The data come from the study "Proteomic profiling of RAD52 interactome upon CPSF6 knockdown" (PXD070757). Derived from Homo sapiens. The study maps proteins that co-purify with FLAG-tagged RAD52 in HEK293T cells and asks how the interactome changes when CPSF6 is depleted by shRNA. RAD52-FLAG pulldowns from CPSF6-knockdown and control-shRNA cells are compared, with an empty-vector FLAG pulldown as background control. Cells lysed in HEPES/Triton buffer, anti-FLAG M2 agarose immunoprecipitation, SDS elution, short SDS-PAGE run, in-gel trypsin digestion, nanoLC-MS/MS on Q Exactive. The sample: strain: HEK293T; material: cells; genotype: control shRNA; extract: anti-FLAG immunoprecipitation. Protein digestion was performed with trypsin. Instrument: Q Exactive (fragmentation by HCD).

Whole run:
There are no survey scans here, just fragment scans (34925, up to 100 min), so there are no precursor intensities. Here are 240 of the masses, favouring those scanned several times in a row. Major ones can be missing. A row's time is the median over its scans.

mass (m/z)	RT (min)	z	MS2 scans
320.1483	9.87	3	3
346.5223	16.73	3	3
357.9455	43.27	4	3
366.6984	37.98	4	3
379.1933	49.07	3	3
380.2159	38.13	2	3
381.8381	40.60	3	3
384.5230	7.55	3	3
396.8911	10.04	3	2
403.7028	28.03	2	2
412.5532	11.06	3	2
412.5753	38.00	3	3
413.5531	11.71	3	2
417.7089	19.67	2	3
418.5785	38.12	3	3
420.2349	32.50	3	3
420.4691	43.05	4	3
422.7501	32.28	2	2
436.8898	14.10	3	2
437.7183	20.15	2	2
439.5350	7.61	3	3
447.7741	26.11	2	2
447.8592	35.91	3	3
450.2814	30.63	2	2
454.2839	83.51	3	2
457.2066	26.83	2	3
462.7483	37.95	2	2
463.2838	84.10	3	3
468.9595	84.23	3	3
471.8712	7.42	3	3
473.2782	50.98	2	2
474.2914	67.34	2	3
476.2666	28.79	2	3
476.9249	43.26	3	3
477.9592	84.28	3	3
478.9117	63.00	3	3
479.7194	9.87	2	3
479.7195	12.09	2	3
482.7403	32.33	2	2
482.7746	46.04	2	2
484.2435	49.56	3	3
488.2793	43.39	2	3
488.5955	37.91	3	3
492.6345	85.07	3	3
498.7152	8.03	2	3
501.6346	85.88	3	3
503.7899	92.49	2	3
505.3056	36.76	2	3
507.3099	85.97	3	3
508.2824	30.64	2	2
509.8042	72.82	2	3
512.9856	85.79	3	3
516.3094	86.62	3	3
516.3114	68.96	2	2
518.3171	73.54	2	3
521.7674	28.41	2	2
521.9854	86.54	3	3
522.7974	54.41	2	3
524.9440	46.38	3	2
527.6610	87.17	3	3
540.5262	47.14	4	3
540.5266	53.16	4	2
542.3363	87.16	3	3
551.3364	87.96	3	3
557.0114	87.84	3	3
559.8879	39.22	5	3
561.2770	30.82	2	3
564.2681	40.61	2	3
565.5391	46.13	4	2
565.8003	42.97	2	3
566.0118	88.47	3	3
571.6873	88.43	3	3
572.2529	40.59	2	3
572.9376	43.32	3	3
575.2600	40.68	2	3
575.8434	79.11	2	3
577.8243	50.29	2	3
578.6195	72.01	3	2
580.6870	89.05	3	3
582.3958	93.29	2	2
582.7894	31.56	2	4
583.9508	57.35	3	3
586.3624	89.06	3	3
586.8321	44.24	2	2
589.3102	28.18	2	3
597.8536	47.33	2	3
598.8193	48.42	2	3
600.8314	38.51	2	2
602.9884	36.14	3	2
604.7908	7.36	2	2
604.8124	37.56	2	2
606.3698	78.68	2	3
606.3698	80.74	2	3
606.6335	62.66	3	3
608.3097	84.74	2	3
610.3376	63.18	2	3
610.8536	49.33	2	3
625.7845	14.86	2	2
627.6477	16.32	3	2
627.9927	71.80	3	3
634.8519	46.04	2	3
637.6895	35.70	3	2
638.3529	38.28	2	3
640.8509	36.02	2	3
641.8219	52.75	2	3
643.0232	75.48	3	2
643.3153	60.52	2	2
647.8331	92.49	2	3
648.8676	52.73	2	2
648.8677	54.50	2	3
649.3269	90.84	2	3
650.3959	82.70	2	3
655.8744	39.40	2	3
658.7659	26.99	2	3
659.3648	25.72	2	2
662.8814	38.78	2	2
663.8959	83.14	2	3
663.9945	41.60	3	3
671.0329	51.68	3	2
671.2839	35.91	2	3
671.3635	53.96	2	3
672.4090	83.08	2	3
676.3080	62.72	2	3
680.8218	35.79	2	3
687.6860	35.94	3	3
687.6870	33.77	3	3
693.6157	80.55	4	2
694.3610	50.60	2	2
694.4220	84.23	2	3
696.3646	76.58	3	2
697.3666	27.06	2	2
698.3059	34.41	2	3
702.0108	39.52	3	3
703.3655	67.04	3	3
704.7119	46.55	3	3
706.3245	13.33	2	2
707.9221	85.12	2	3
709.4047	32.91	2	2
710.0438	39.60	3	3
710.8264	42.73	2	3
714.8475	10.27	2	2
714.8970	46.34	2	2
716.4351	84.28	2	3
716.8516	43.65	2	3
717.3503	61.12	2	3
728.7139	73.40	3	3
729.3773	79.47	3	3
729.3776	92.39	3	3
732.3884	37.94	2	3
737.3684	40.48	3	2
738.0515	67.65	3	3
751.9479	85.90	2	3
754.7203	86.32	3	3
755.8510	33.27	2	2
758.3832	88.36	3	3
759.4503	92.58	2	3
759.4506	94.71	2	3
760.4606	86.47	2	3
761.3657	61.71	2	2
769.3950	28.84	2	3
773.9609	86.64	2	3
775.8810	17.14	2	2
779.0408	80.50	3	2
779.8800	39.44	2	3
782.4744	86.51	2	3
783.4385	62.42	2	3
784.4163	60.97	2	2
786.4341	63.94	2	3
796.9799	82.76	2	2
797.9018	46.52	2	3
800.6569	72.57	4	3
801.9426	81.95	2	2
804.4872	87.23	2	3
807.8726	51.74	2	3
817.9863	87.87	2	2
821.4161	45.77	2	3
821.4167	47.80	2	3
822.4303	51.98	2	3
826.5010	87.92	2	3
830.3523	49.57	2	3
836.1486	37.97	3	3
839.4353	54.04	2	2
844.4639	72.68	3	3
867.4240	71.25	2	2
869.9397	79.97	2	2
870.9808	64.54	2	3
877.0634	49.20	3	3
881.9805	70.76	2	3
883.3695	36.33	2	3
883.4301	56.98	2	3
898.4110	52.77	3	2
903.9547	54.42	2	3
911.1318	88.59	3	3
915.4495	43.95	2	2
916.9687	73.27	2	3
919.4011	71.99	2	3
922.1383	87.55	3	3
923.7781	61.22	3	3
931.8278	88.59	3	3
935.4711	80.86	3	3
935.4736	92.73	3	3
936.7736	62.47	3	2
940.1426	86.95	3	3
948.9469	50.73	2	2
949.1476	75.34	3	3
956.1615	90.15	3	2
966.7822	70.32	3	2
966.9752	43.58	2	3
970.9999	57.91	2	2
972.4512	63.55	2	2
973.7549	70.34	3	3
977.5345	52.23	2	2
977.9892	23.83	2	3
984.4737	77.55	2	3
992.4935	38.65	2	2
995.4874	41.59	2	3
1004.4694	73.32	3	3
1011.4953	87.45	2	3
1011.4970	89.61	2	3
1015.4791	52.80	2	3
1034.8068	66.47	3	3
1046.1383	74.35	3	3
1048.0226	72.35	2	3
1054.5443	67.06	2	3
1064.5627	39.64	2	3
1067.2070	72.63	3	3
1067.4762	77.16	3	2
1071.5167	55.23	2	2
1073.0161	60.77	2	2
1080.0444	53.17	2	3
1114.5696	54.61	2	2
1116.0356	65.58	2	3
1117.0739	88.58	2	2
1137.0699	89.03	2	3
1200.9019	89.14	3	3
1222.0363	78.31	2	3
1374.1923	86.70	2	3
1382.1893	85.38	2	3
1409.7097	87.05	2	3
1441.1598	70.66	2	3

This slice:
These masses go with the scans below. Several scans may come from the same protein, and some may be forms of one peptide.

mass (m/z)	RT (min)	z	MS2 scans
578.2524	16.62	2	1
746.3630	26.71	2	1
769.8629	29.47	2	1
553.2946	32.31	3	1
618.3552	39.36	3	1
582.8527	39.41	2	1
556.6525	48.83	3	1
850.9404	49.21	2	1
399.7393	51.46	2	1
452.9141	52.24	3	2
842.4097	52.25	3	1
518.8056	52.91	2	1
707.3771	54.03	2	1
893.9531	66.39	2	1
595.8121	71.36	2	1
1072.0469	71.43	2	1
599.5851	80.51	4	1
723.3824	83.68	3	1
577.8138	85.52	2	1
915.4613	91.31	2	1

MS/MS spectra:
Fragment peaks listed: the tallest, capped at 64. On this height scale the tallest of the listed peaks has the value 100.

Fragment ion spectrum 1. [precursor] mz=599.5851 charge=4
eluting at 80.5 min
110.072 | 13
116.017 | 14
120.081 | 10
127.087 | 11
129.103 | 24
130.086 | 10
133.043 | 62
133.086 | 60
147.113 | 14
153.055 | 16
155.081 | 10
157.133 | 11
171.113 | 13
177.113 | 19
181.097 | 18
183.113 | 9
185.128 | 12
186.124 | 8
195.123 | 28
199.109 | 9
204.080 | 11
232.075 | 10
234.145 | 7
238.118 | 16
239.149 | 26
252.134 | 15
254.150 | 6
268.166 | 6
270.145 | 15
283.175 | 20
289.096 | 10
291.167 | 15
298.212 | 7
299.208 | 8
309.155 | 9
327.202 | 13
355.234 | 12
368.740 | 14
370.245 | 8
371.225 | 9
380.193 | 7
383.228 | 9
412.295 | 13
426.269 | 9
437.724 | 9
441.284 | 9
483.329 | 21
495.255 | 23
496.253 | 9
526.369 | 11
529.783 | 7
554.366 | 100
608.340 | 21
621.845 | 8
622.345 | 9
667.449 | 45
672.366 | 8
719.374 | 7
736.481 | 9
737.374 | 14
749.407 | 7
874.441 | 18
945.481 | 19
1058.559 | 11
Peaks accounted for: H immonium 110.072, F immonium 120.081, internal GP-CO 127.087, y1-H2O+ 129.103, y1-NH3+ 130.086, C(cam) immonium 133.043, y1+ 147.113, internal GP 155.081, internal IA-CO 157.133, internal GL 171.113, internal PT-H2O 181.097, internal IA 185.128, b2+ 186.124, internal PT 199.109, internal C(cam)A-CO 204.080, internal C(cam)A 232.075, y2+ 234.145, internal PTA-H2O 252.134, internal PTA 270.145, internal C(cam)AG 289.096, y3+ 291.167, internal LIA 298.212, b3+ 299.208, internal GLIA 355.234, internal HEI 380.193, internal PTAL 383.228, b4+ 412.295, y8++ 437.724, b5+ 483.329, y5+ 495.255, a6+ 526.369, y10++ 529.783, b6+ 554.366, y6+ 608.340, y12++ 621.845, y12++ iso1 622.345, b7+ 667.449, y13++ 672.366, y7-H2O+ 719.374, y15++ 749.407, y8+ 874.441, y9+ 945.481, y10+ 1058.559
Potential peptides:
1. KGLIAAIC(cam)AGPTALLAHEIGFGSK, probability 99%

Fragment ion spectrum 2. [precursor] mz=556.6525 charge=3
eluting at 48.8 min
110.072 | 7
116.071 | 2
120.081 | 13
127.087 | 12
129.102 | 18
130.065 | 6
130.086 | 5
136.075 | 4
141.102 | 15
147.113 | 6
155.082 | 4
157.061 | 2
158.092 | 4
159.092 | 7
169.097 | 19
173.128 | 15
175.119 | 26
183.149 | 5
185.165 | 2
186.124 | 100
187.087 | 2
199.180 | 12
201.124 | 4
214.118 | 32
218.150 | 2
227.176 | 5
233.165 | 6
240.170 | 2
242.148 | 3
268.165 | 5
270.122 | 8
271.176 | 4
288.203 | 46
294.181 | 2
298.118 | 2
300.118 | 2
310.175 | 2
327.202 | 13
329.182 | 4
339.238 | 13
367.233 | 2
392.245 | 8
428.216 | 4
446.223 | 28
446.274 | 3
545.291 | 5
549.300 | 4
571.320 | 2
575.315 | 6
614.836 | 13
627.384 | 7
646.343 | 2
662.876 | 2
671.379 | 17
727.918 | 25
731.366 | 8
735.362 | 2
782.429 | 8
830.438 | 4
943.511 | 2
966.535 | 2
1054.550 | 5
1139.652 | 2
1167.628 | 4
Peaks accounted for: y1-NH3+ 158.092, internal IS-CO 173.128, y1+ 175.119, a2+ 186.124, internal II-CO 199.180, internal IS 201.124, b2+ 214.118, internal II 227.176, y2-NH3+ 271.176, y2+ 288.203, b3-NH3+ 310.175, b3+ 327.202, y6++ 392.245, y10++ 571.320, y11++ 614.836, y5+ 627.384, y12++ 671.379, y13++ 727.918, y8-NH3+ 966.535
Potential peptides:
1. NVIISSAAERPLEIR, probability 99%

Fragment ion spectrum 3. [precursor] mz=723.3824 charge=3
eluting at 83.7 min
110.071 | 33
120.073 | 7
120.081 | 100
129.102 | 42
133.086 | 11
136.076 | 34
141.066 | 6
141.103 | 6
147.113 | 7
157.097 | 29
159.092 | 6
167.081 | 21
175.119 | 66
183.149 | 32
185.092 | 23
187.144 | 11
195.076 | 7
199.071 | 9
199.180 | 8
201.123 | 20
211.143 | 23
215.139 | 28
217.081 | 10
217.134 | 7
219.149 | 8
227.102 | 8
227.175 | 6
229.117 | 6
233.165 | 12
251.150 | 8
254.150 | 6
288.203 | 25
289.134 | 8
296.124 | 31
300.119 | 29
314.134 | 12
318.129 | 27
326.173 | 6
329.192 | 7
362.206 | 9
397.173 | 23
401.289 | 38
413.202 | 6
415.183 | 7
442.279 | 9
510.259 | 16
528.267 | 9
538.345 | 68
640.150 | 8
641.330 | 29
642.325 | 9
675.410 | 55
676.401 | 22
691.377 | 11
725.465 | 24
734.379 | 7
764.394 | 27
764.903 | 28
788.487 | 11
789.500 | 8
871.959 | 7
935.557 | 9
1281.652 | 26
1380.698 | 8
Peaks accounted for: H immonium 110.071, F immonium 120.081, internal VG-CO 129.102, internal VG 157.097, internal PS-H2O 167.081, y1+ 175.119, a2+ 183.149, internal PS 185.092, internal TI-CO 187.144, internal SE-H2O 199.071, internal LL-CO 199.180, b2+ 211.143, internal TI 215.139, internal SE 217.081, internal LL 227.175, internal LH 251.150, y2+ 288.203, internal PSE-H2O 296.124, internal SET-H2O 300.119, internal PSE 314.134, internal SET 318.129, internal TIF 362.206, y3+ 401.289, internal PSET 415.183, b5-H2O+ 510.259, b5+ 528.267, y4+ 538.345, y10++ 641.330, y5+ 675.410, y12++ 764.394, y12++ iso1 764.903, y6+ 788.487, y7+ 935.557, y10+ 1281.652
Potential peptides:
1. LPSETIFVGC(cam)EFLHHLLR, probability 99%

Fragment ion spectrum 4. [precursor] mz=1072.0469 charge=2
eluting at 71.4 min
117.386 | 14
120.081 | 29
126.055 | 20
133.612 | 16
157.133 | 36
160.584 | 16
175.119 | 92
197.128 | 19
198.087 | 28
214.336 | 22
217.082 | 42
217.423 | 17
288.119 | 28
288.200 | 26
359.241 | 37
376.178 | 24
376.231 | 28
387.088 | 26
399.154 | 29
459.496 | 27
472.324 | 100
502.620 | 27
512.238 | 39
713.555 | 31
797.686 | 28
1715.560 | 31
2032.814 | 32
Peaks accounted for: none
Potential peptides: unassigned

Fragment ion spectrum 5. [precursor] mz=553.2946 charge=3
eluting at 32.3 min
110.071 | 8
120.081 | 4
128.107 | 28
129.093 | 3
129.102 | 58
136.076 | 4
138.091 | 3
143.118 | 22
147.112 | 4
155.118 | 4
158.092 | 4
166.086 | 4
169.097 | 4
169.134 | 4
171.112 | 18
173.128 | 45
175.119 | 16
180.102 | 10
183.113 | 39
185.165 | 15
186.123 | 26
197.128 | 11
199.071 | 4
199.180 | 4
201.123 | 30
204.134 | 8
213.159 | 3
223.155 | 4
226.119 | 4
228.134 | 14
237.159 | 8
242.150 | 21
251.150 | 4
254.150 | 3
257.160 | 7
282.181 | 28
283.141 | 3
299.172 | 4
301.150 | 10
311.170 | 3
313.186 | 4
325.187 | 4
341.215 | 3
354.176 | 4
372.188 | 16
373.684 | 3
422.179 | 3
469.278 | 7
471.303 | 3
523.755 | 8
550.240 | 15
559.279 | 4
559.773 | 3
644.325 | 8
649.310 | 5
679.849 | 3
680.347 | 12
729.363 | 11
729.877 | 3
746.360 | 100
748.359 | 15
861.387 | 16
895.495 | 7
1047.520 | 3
Peaks accounted for: internal VA-CO 143.118, y1-NH3+ 158.092, internal PV-CO 169.134, internal VA 171.112, a2+ 173.128, y1+ 175.119, b2-H2O+ 183.113, internal GK 186.123, internal PV 197.128, b2+ 201.123, internal VQ 228.134, internal AGL 242.150, internal AGK 257.160, b3-H2O+ 282.181, internal GLAG 299.172, internal GKD 301.150, internal AGLA 313.186, internal PVQ 325.187, internal AGKD 372.188, y6++ 373.684, y3+ 422.179, y9++ 523.755, y4+ 550.240, y10++ 559.279, y12++ 644.325, y5+ 649.310, y13++ 679.849, y6+ 746.360, y7+ 861.387, b10-NH3+ 895.495
Potential peptides:
1. VTVAGLAGKDPVQC(cam)SR, probability 99%

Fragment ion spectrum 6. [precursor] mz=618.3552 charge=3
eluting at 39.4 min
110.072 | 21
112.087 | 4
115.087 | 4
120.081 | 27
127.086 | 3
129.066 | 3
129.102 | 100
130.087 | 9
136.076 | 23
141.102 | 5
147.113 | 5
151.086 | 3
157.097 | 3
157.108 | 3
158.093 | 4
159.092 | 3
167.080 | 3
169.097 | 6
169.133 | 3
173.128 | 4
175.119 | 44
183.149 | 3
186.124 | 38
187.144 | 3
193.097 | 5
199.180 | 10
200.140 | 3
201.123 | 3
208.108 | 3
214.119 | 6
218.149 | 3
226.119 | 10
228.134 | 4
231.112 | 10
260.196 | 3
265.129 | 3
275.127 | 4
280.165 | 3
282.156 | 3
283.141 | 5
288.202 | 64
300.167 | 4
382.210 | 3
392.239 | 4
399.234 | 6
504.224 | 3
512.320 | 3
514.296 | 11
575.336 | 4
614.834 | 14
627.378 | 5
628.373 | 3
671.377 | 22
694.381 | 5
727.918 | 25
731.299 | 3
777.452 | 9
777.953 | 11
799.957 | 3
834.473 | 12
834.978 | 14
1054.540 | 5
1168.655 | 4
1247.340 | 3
Against scan 2, the neutral mass is about 185.11 Da heavier. Recurring here: scan 2's y1+, y2+, y5+, y6++, y11++, y12++ and y13++. Shifted by that mass: that scan's b2+ to 399.234 (b4+ here), b3+ to 512.320 (b5+ here).
Peaks accounted for: R-NH3 immonium 112.087, y1-H2O+ 157.108, y1-NH3+ 158.093, b2-NH3+ 169.097, internal IS-CO 173.128, y1+ 175.119, b2+ 186.124, internal IS 201.123, internal NV 214.119, b3-H2O+ 282.156, b3-NH3+ 283.141, y2+ 288.202, b3+ 300.167, b4-NH3+ 382.210, y6++ 392.239, b4+ 399.234, b5+ 512.320, y11++ 614.834, y5+ 627.378, y12++ 671.377, y13++ 727.918, y14++ 777.452, y14++ iso1 777.953, y15++ 834.473, y15++ iso1 834.978
Potential peptides:
1. GKNVIISSAAERPLEIR, probability 99%

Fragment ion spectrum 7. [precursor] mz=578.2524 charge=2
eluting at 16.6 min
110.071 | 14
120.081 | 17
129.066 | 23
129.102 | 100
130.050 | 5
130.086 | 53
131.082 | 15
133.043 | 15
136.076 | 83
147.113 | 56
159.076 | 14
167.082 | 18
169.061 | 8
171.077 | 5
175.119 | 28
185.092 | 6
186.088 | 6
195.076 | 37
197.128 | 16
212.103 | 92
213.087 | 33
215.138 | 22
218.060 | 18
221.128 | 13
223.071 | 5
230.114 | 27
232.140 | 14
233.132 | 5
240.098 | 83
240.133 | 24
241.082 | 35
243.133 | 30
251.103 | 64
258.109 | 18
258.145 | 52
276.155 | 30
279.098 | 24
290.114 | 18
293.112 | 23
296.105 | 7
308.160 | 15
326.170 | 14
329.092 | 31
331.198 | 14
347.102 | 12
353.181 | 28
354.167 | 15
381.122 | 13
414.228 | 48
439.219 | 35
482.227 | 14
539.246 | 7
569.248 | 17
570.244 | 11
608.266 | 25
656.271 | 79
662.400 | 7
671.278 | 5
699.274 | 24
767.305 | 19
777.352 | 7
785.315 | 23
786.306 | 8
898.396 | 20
Peaks accounted for: y1-H2O+ 129.102, y1-NH3+ 130.086, C(cam) immonium 133.043, Y immonium 136.076, y1+ 147.113, internal EL-CO 215.138, internal GC(cam) 218.060, a2+ 230.114, b2-H2O+ 240.098, b2-NH3+ 241.082, internal EL 243.133, b2+ 258.109, y2-H2O+ 258.145, y2+ 276.155, internal YE 293.112, internal EGC(cam)-H2O 329.092, internal EGC(cam) 347.102, b3-H2O+ 353.181, b3-NH3+ 354.167, internal GC(cam)Y 381.122, y3+ 439.219, b4-H2O+ 482.227, b5-H2O+ 539.246, precursor-H2O++ 569.248, y5+ 656.271, b6-H2O+ 699.274, y6-H2O+ 767.305, y6+ 785.315, y7+ 898.396
Potential peptides:
1. QELEGC(cam)YEK, probability 99%

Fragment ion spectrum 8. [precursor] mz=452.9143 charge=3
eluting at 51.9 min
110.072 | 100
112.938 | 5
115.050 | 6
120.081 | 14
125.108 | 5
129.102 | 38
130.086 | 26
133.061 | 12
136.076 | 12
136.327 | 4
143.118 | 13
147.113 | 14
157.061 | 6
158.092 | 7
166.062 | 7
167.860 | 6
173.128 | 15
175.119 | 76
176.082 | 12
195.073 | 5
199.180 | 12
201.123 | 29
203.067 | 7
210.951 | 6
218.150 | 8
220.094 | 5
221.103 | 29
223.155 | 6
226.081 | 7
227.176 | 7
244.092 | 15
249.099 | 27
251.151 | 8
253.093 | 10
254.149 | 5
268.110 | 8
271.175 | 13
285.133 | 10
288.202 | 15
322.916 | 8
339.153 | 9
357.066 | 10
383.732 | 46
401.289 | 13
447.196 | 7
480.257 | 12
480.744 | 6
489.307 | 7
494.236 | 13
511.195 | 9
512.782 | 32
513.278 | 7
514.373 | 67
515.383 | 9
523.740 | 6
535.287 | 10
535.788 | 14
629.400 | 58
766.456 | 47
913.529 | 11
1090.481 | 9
Peaks accounted for: H immonium 110.072, F immonium 120.081, y1-NH3+ 158.092, a2+ 173.128, y1+ 175.119, internal IL-CO 199.180, b2+ 201.123, internal SD 203.067, internal IL 227.176, internal DQ 244.092, internal HD 253.093, y2-NH3+ 271.175, internal FH 285.133, y2+ 288.202, y6++ 383.732, y3+ 401.289, y8-NH3++ 512.782, y4+ 514.373, y5+ 629.400, y6+ 766.456, y7+ 913.529
Potential peptides:
1. LSDQFHDILIR, probability 99%

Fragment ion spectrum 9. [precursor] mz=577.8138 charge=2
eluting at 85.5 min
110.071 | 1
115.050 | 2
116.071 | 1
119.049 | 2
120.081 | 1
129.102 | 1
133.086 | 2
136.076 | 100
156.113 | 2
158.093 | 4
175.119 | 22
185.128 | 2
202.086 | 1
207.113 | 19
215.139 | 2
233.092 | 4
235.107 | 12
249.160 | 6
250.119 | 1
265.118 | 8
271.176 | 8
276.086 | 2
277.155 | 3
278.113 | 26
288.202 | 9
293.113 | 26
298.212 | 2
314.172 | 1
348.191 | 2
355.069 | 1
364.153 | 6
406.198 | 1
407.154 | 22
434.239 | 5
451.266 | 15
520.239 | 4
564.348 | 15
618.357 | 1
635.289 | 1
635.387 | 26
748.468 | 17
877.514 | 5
Peaks accounted for: b1+ 115.050, Y immonium 136.076, y1-NH3+ 158.093, y1+ 175.119, internal LA 185.128, internal LY-CO 249.160, a2+ 250.119, internal YE-CO 265.118, y2-NH3+ 271.176, internal LY 277.155, b2+ 278.113, y2+ 288.202, internal YE 293.113, internal LAL 298.212, internal ELA 314.172, internal ALY 348.191, internal YEL 406.198, b3+ 407.154, y3-NH3+ 434.239, y3+ 451.266, b4+ 520.239, y4+ 564.348, y5-NH3+ 618.357, y5+ 635.387, y6+ 748.468, y7+ 877.514
Potential peptides:
1. (carb)-AYELALYLR, probability 90%

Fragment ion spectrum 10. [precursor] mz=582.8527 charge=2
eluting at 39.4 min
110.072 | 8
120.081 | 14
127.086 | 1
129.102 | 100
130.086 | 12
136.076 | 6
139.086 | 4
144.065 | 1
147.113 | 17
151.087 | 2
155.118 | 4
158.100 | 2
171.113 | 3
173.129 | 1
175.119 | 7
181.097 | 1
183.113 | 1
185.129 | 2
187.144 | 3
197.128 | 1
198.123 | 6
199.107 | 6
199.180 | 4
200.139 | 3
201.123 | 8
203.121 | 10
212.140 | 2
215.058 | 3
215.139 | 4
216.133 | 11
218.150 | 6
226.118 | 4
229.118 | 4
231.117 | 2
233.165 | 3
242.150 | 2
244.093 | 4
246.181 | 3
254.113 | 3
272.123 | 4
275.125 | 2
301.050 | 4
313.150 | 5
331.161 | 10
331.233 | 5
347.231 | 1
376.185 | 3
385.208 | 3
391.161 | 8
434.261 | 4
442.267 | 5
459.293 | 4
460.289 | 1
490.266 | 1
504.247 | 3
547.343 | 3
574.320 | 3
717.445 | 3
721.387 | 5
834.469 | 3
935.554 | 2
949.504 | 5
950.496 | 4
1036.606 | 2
Peaks accounted for: F immonium 120.081, y1-H2O+ 129.102, y1-NH3+ 130.086, y1+ 147.113, b2-H2O+ 212.140, y2+ 246.181, y3+ 347.231, y4+ 434.261, y5+ 547.343, y7+ 717.445, y9+ 935.554, y10+ 1036.606
Potential peptides:
1. KTAFGIISTVK, probability 99%
Probable co-eluting peptide: SKDIFDQLAK [z=2] - b2+ 216.133, y2+ 218.150, b3+ 331.161, y3+ 331.233, y4+ 459.293, y5+ 574.320, y6+ 721.387, y7+ 834.469

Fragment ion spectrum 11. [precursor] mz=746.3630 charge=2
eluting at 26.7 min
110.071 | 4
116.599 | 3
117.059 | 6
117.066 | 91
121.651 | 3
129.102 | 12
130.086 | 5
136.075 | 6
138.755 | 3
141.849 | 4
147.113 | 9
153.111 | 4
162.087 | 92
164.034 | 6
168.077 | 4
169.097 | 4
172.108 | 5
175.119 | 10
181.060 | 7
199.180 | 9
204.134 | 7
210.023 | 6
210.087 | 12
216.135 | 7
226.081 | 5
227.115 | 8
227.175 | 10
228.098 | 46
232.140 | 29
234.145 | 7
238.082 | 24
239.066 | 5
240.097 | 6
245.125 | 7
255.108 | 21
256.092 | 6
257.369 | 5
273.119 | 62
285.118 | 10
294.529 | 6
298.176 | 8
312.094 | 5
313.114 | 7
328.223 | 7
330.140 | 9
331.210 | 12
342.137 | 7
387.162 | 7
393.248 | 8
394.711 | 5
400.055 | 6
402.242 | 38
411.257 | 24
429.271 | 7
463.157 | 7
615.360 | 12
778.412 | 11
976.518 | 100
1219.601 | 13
Peaks accounted for: a1+ 117.066, Y immonium 136.075, y1+ 175.119, y2+ 232.140, a2+ 245.125, b2-H2O+ 255.108, b2-NH3+ 256.092, b2+ 273.119, b3-NH3+ 313.114, b3+ 330.140, y3+ 331.210, b4+ 387.162, y4+ 402.242, y6+ 615.360, y7+ 778.412, y9+ 976.518, y12+ 1219.601
Potential peptides:
1. (cam)-SQGGEPTYNVAVGR, probability 70%
2. anything else, probability 30%

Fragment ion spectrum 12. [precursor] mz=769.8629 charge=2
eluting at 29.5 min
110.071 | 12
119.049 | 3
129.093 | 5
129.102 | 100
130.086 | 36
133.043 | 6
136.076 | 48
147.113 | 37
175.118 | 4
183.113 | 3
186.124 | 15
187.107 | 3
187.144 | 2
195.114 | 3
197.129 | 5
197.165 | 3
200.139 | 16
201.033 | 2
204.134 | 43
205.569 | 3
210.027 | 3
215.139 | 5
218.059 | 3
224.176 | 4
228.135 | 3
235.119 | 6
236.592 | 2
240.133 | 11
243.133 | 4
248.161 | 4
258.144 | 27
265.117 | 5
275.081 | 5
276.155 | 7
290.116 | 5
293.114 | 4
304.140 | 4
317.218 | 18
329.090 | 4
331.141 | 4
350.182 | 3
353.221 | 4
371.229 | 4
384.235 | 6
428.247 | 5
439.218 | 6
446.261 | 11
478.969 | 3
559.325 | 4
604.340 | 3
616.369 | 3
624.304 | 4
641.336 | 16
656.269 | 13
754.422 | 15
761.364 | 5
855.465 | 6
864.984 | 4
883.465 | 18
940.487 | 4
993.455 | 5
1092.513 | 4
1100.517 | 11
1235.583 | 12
Compared with scan 7, the neutral mass is about 383.22 Da heavier. Shared peaks include scan 7's y1+, y2+, y3+ and y5+. Moved by the same mass: that scan's b2+ to 641.336 (b5+ here).
Peaks accounted for: y1-H2O+ 129.102, y1-NH3+ 130.086, C(cam) immonium 133.043, Y immonium 136.076, y1+ 147.113, a2+ 200.139, internal EL-CO 215.139, internal GC(cam) 218.059, b2+ 228.135, internal EL 243.133, y2-H2O+ 258.144, internal YE-CO 265.117, y2+ 276.155, internal YE 293.114, b3+ 384.235, y3+ 439.218, b5-NH3+ 624.304, b5+ 641.336, y5+ 656.269, b6+ 754.422, a7+ 855.465, b7+ 883.465, b8+ 940.487, b9+ 1100.517
Potential peptides:
1. NLRQELEGC(cam)YEK, probability 90%

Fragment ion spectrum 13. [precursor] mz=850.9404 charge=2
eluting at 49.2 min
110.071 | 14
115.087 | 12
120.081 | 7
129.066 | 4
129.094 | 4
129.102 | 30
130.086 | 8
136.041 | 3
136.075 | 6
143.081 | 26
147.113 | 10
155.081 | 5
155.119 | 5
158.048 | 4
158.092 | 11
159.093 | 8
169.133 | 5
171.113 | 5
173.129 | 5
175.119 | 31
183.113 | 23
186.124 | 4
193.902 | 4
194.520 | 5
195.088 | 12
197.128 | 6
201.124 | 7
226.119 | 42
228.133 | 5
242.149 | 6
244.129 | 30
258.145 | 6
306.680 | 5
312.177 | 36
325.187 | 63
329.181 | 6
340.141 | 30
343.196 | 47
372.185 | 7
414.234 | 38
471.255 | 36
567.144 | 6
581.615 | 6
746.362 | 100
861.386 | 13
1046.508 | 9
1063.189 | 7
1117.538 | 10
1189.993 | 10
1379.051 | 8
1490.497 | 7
Relative to scan 5, this peptide measures about 43.00 Da heavier. The peaks in common include scan 5's y1+, y6+ and y7+. Shifted by that mass: that scan's b2+ to 244.129.
Peaks accounted for: a1+ 115.087, internal AG 129.066, b1+ 143.081, y1-NH3+ 158.092, internal PV-CO 169.133, internal VA 171.113, internal TV-CO 173.129, y1+ 175.119, internal TV-H2O 183.113, internal GK 186.124, internal PV 197.128, internal TV 201.124, b2-H2O+ 226.119, internal VQ 228.133, internal AGL 242.149, b2+ 244.129, b3-H2O+ 325.187, internal TVAG 329.181, b3+ 343.196, internal AGKD 372.185, b4+ 414.234, b5+ 471.255, y6+ 746.362, y7+ 861.386, y9+ 1046.508, y10+ 1117.538
Potential peptides:
1. (carb)-VTVAGLAGKDPVQC(cam)SR, probability 90%

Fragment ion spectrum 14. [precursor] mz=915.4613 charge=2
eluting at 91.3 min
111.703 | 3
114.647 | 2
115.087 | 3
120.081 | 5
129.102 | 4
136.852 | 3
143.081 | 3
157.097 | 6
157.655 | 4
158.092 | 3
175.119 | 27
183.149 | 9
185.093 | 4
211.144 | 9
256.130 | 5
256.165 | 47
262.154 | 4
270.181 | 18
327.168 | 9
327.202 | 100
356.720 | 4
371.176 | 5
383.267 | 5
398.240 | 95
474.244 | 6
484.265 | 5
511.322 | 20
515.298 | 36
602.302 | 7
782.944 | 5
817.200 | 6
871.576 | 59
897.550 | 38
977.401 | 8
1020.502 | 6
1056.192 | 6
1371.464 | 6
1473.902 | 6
Peaks accounted for: a1+ 115.087, b1+ 143.081, y1-NH3+ 158.092, y1+ 175.119, b2+ 256.165, b3+ 327.202, b4+ 398.240, y4+ 474.244, b5+ 511.322, y5+ 602.302, y8+ 977.401
Potential peptides:
1. (carb)-VIAALLQTMEDQGNQR, probability 90%

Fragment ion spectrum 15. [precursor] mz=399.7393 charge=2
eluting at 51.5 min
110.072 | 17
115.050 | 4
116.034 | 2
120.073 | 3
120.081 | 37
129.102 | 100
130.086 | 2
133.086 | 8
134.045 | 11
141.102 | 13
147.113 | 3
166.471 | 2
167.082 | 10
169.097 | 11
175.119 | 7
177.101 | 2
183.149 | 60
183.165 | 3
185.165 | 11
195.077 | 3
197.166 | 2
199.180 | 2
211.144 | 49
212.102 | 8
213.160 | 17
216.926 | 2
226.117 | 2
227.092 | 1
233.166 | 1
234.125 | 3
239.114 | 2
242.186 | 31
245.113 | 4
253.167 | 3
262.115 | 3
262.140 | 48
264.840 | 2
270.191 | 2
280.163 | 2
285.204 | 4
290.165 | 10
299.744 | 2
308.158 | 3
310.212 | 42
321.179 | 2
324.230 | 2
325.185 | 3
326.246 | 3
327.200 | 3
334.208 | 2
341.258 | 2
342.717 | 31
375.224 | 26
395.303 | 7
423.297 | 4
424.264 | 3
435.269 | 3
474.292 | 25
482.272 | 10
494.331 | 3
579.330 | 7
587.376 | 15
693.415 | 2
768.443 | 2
Peaks accounted for: b1+ 115.050, y1-H2O+ 116.034, y1+ 134.045, b2+ 212.102, y2-NH3+ 245.113, y2+ 262.140, internal PLV 310.212, b3+ 325.185, internal LVL 326.246, y6-NH3++ 334.208, y6++ 342.717, y3+ 375.224, internal PLVL 423.297, y4+ 474.292, y5+ 587.376
Potential peptides:
1. (carb)-APLVLKD, probability 85%
2. anything else, probability 15%

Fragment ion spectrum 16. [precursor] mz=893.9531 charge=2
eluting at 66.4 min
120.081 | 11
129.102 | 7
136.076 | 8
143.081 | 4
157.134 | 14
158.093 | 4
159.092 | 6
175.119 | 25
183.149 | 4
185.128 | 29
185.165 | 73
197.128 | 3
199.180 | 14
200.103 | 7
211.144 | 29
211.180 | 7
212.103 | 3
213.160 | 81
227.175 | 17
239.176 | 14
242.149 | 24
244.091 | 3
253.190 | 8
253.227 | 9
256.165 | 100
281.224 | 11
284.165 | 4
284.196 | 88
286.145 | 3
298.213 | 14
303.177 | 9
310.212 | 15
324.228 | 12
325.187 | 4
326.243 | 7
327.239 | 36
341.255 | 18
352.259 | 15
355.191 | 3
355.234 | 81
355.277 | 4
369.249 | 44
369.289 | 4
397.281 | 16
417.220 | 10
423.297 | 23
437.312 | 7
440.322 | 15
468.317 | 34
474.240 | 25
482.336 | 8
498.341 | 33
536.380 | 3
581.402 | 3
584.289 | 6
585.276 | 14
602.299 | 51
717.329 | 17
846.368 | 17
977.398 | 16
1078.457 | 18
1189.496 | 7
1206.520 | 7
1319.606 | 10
Relative to scan 14, this peptide measures about 43.02 Da lighter. Shared peaks include scan 14's y1+, y4+ and y5+. Shifted by that mass: that scan's b5+ to 468.317.
Peaks accounted for: internal AA 143.081, internal IA-CO 157.134, y1-NH3+ 158.093, y1+ 175.119, internal IA 185.128, a2+ 185.165, internal LL-CO 199.180, b2+ 213.160, internal LL 227.175, internal LQ 242.149, internal DQ 244.091, internal IAA 256.165, b3+ 284.196, internal ALL 298.213, y2+ 303.177, a4+ 327.239, b4+ 355.234, internal IAAL 369.249, y3+ 417.220, a5+ 440.322, b5+ 468.317, y4+ 474.240, b6+ 581.402, y5-NH3+ 585.276, y5+ 602.299, y6+ 717.329, y7+ 846.368, y9+ 1078.457, y10-NH3+ 1189.496, y10+ 1206.520, y11+ 1319.606
Potential peptides:
1. VIAALLQTMEDQGNQR, probability 90%

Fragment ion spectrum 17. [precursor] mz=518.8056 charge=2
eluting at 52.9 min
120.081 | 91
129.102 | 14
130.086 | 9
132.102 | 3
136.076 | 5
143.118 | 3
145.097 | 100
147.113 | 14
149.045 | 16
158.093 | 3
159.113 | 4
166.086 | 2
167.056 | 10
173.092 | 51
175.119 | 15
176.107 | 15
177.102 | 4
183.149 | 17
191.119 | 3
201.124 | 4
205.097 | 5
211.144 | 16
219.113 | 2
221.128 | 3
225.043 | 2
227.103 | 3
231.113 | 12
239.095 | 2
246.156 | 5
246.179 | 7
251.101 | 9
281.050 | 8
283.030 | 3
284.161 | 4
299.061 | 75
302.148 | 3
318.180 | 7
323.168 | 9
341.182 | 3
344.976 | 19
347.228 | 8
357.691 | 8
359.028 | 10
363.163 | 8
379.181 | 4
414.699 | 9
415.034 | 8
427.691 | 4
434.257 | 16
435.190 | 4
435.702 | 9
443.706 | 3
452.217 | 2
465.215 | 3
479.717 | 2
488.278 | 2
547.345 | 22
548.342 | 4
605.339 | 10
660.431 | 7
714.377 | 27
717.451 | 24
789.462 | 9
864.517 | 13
Against scan 10, this peptide measures about 128.09 Da lighter. Shared peaks include that scan's y1+, y2+, y3+, y4+, y5+ and y7+.
Peaks accounted for: F immonium 120.081, y1-H2O+ 129.102, y1-NH3+ 130.086, a2+ 145.097, y1+ 147.113, b2+ 173.092, internal FG-CO 177.102, internal AF-CO 191.119, internal IS 201.124, internal FG 205.097, internal AF 219.113, y2+ 246.179, b3-H2O+ 302.148, internal FGI 318.180, y3+ 347.228, y4+ 434.257, y5+ 547.345, y6+ 660.431, y7+ 717.451, y8+ 864.517
Potential peptides:
1. TAFGIISTVK, probability 99%

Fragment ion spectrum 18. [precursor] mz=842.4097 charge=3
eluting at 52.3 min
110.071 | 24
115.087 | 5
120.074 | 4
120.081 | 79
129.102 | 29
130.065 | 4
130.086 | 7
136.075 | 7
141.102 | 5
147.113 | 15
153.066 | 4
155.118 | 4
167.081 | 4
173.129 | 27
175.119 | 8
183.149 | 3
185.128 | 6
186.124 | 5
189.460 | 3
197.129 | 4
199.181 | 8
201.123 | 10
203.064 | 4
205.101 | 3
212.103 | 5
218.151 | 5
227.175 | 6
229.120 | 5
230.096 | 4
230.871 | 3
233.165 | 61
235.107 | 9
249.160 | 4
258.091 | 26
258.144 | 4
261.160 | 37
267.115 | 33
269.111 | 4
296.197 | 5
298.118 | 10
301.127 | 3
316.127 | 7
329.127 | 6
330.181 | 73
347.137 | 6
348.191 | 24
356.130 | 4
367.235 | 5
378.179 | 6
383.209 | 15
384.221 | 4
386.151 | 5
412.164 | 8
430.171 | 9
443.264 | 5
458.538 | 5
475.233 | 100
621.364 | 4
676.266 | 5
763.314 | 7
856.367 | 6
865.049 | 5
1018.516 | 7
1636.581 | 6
Peaks accounted for: H immonium 110.071, F immonium 120.081, y1-H2O+ 129.102, y1-NH3+ 130.086, y1+ 147.113, internal IA 185.128, internal II-CO 199.181, y2-NH3+ 201.123, y2+ 218.151, internal II 227.175, internal PC(cam)-CO 230.096, a2+ 233.165, internal FS 235.107, internal PC(cam) 258.091, b2+ 261.160, internal PC(cam)A 329.127, b3-H2O+ 330.181, b3+ 348.191, y3+ 378.179, b4-H2O+ 443.264, y4+ 475.233, y7+ 856.367
Potential peptides:
1. IFSIIAEGEMHEAIKHEDPC(cam)AK, probability 90%

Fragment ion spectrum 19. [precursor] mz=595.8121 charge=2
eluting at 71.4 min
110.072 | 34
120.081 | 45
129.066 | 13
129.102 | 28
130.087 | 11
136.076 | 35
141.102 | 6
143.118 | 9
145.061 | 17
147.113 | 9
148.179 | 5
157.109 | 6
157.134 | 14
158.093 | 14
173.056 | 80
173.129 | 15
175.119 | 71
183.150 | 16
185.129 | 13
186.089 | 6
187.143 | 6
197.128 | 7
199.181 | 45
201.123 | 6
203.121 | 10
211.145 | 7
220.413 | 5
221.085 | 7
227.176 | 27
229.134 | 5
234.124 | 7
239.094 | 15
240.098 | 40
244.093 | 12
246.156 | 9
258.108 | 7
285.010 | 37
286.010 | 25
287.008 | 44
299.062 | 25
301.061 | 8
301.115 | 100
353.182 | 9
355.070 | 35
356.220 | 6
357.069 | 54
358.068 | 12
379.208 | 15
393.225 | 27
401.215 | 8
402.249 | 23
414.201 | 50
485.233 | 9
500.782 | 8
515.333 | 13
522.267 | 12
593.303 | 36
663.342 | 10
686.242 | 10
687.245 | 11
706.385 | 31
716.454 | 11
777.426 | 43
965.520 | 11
Peaks accounted for: F immonium 120.081, a1+ 145.061, y1-H2O+ 157.109, internal LA-CO 157.134, y1-NH3+ 158.093, b1+ 173.056, y1+ 175.119, internal LA 185.129, y2+ 246.156, b2+ 301.115, y3+ 393.225, b3+ 414.201, b4+ 485.233, y9-H2O++ 500.782, y4+ 522.267, y5+ 593.303, y6+ 706.385, y7+ 777.426
Potential peptides:
1. (carb)-EQLAIAEFAR, probability 90%

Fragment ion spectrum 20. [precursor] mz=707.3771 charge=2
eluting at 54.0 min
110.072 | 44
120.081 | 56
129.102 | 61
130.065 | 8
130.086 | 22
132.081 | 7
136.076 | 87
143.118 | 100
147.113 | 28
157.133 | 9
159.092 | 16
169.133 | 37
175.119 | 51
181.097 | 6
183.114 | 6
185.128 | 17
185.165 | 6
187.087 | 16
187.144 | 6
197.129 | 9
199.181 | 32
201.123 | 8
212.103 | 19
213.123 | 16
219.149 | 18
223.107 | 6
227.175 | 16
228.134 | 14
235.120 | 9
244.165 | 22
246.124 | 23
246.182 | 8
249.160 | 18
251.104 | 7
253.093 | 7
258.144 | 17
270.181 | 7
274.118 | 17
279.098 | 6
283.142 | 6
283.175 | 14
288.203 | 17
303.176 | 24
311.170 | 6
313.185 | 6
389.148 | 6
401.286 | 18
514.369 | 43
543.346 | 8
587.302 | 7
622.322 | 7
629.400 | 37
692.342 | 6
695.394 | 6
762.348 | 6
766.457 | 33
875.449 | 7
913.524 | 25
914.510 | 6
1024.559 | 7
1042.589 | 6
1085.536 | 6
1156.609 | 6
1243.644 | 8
Against scan 8, the neutral mass is about 57.02 Da heavier. Recurring here: that scan's y1+, y2+, y3+, y4+, y5+, y6+ and y7+. Shifted by that mass: that scan's b2+ to 258.144.
Peaks accounted for: H immonium 110.072, F immonium 120.081, a1+ 143.118, y1+ 175.119, b2+ 258.144, y2+ 288.203, y3+ 401.286, y4+ 514.369, y10++ 622.322, y5+ 629.400, y6+ 766.457, y7+ 913.524, y8-NH3+ 1024.559, y9+ 1156.609, y10+ 1243.644
Potential peptides:
1. (cam)-LSDQFHDILIR, probability 85%
2. anything else, probability 15%

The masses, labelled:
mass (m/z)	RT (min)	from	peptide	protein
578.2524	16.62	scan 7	QELEGC(cam)YEK	AMOT
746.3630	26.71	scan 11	(cam)-SQGGEPTYNVAVGR (uncertain)	PFN2, if the peptide is right
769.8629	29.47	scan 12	NLRQELEGC(cam)YEK	AMOT
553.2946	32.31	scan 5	VTVAGLAGKDPVQC(cam)SR	PARK7
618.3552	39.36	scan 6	GKNVIISSAAERPLEIR	RPP30
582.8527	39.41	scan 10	KTAFGIISTVK	RPP30
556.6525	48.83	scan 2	NVIISSAAERPLEIR	RPP30
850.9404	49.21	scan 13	(carb)-VTVAGLAGKDPVQC(cam)SR	PARK7
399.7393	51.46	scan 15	(carb)-APLVLKD	PARK7
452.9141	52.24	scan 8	LSDQFHDILIR	PDCD6
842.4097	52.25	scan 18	IFSIIAEGEMHEAIKHEDPC(cam)AK	IPO5
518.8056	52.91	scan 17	TAFGIISTVK	RPP30
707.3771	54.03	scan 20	(cam)-LSDQFHDILIR	PDCD6
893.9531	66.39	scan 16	VIAALLQTMEDQGNQR	IPO5
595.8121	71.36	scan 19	(carb)-EQLAIAEFAR	TCP1
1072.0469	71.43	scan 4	unknown	-
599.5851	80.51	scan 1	KGLIAAIC(cam)AGPTALLAHEIGFGSK	PARK7
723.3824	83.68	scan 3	LPSETIFVGC(cam)EFLHHLLR	GEMIN4
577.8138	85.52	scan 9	(carb)-AYELALYLR	a variant or close relative of PFN2
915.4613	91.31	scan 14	(carb)-VIAALLQTMEDQGNQR	IPO5

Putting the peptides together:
- Scans 1, 5, 13 and 15: 3 peptides of Parkinson disease protein 7 (PARK7, Q99497). These scans cover residues 33-48, 99-122 and 183-189 of its 189 residues.
- Scans 2, 6, 10 and 17: 4 peptides of Ribonuclease P protein subunit p30 (RPP30, P78346). These scans cover residues 182-198 and 236-246 of its 268 residues.
- Scans 7 and 12: 2 peptides of Angiomotin (AMOT, Q4VCS5). These scans cover residues 447-458 of its 1084 residues.
- Scans 14, 16 and 18: 2 peptides of Importin-5 (IPO5, O00410). These scans cover residues 442-457 and 1038-1059 of its 1097 residues.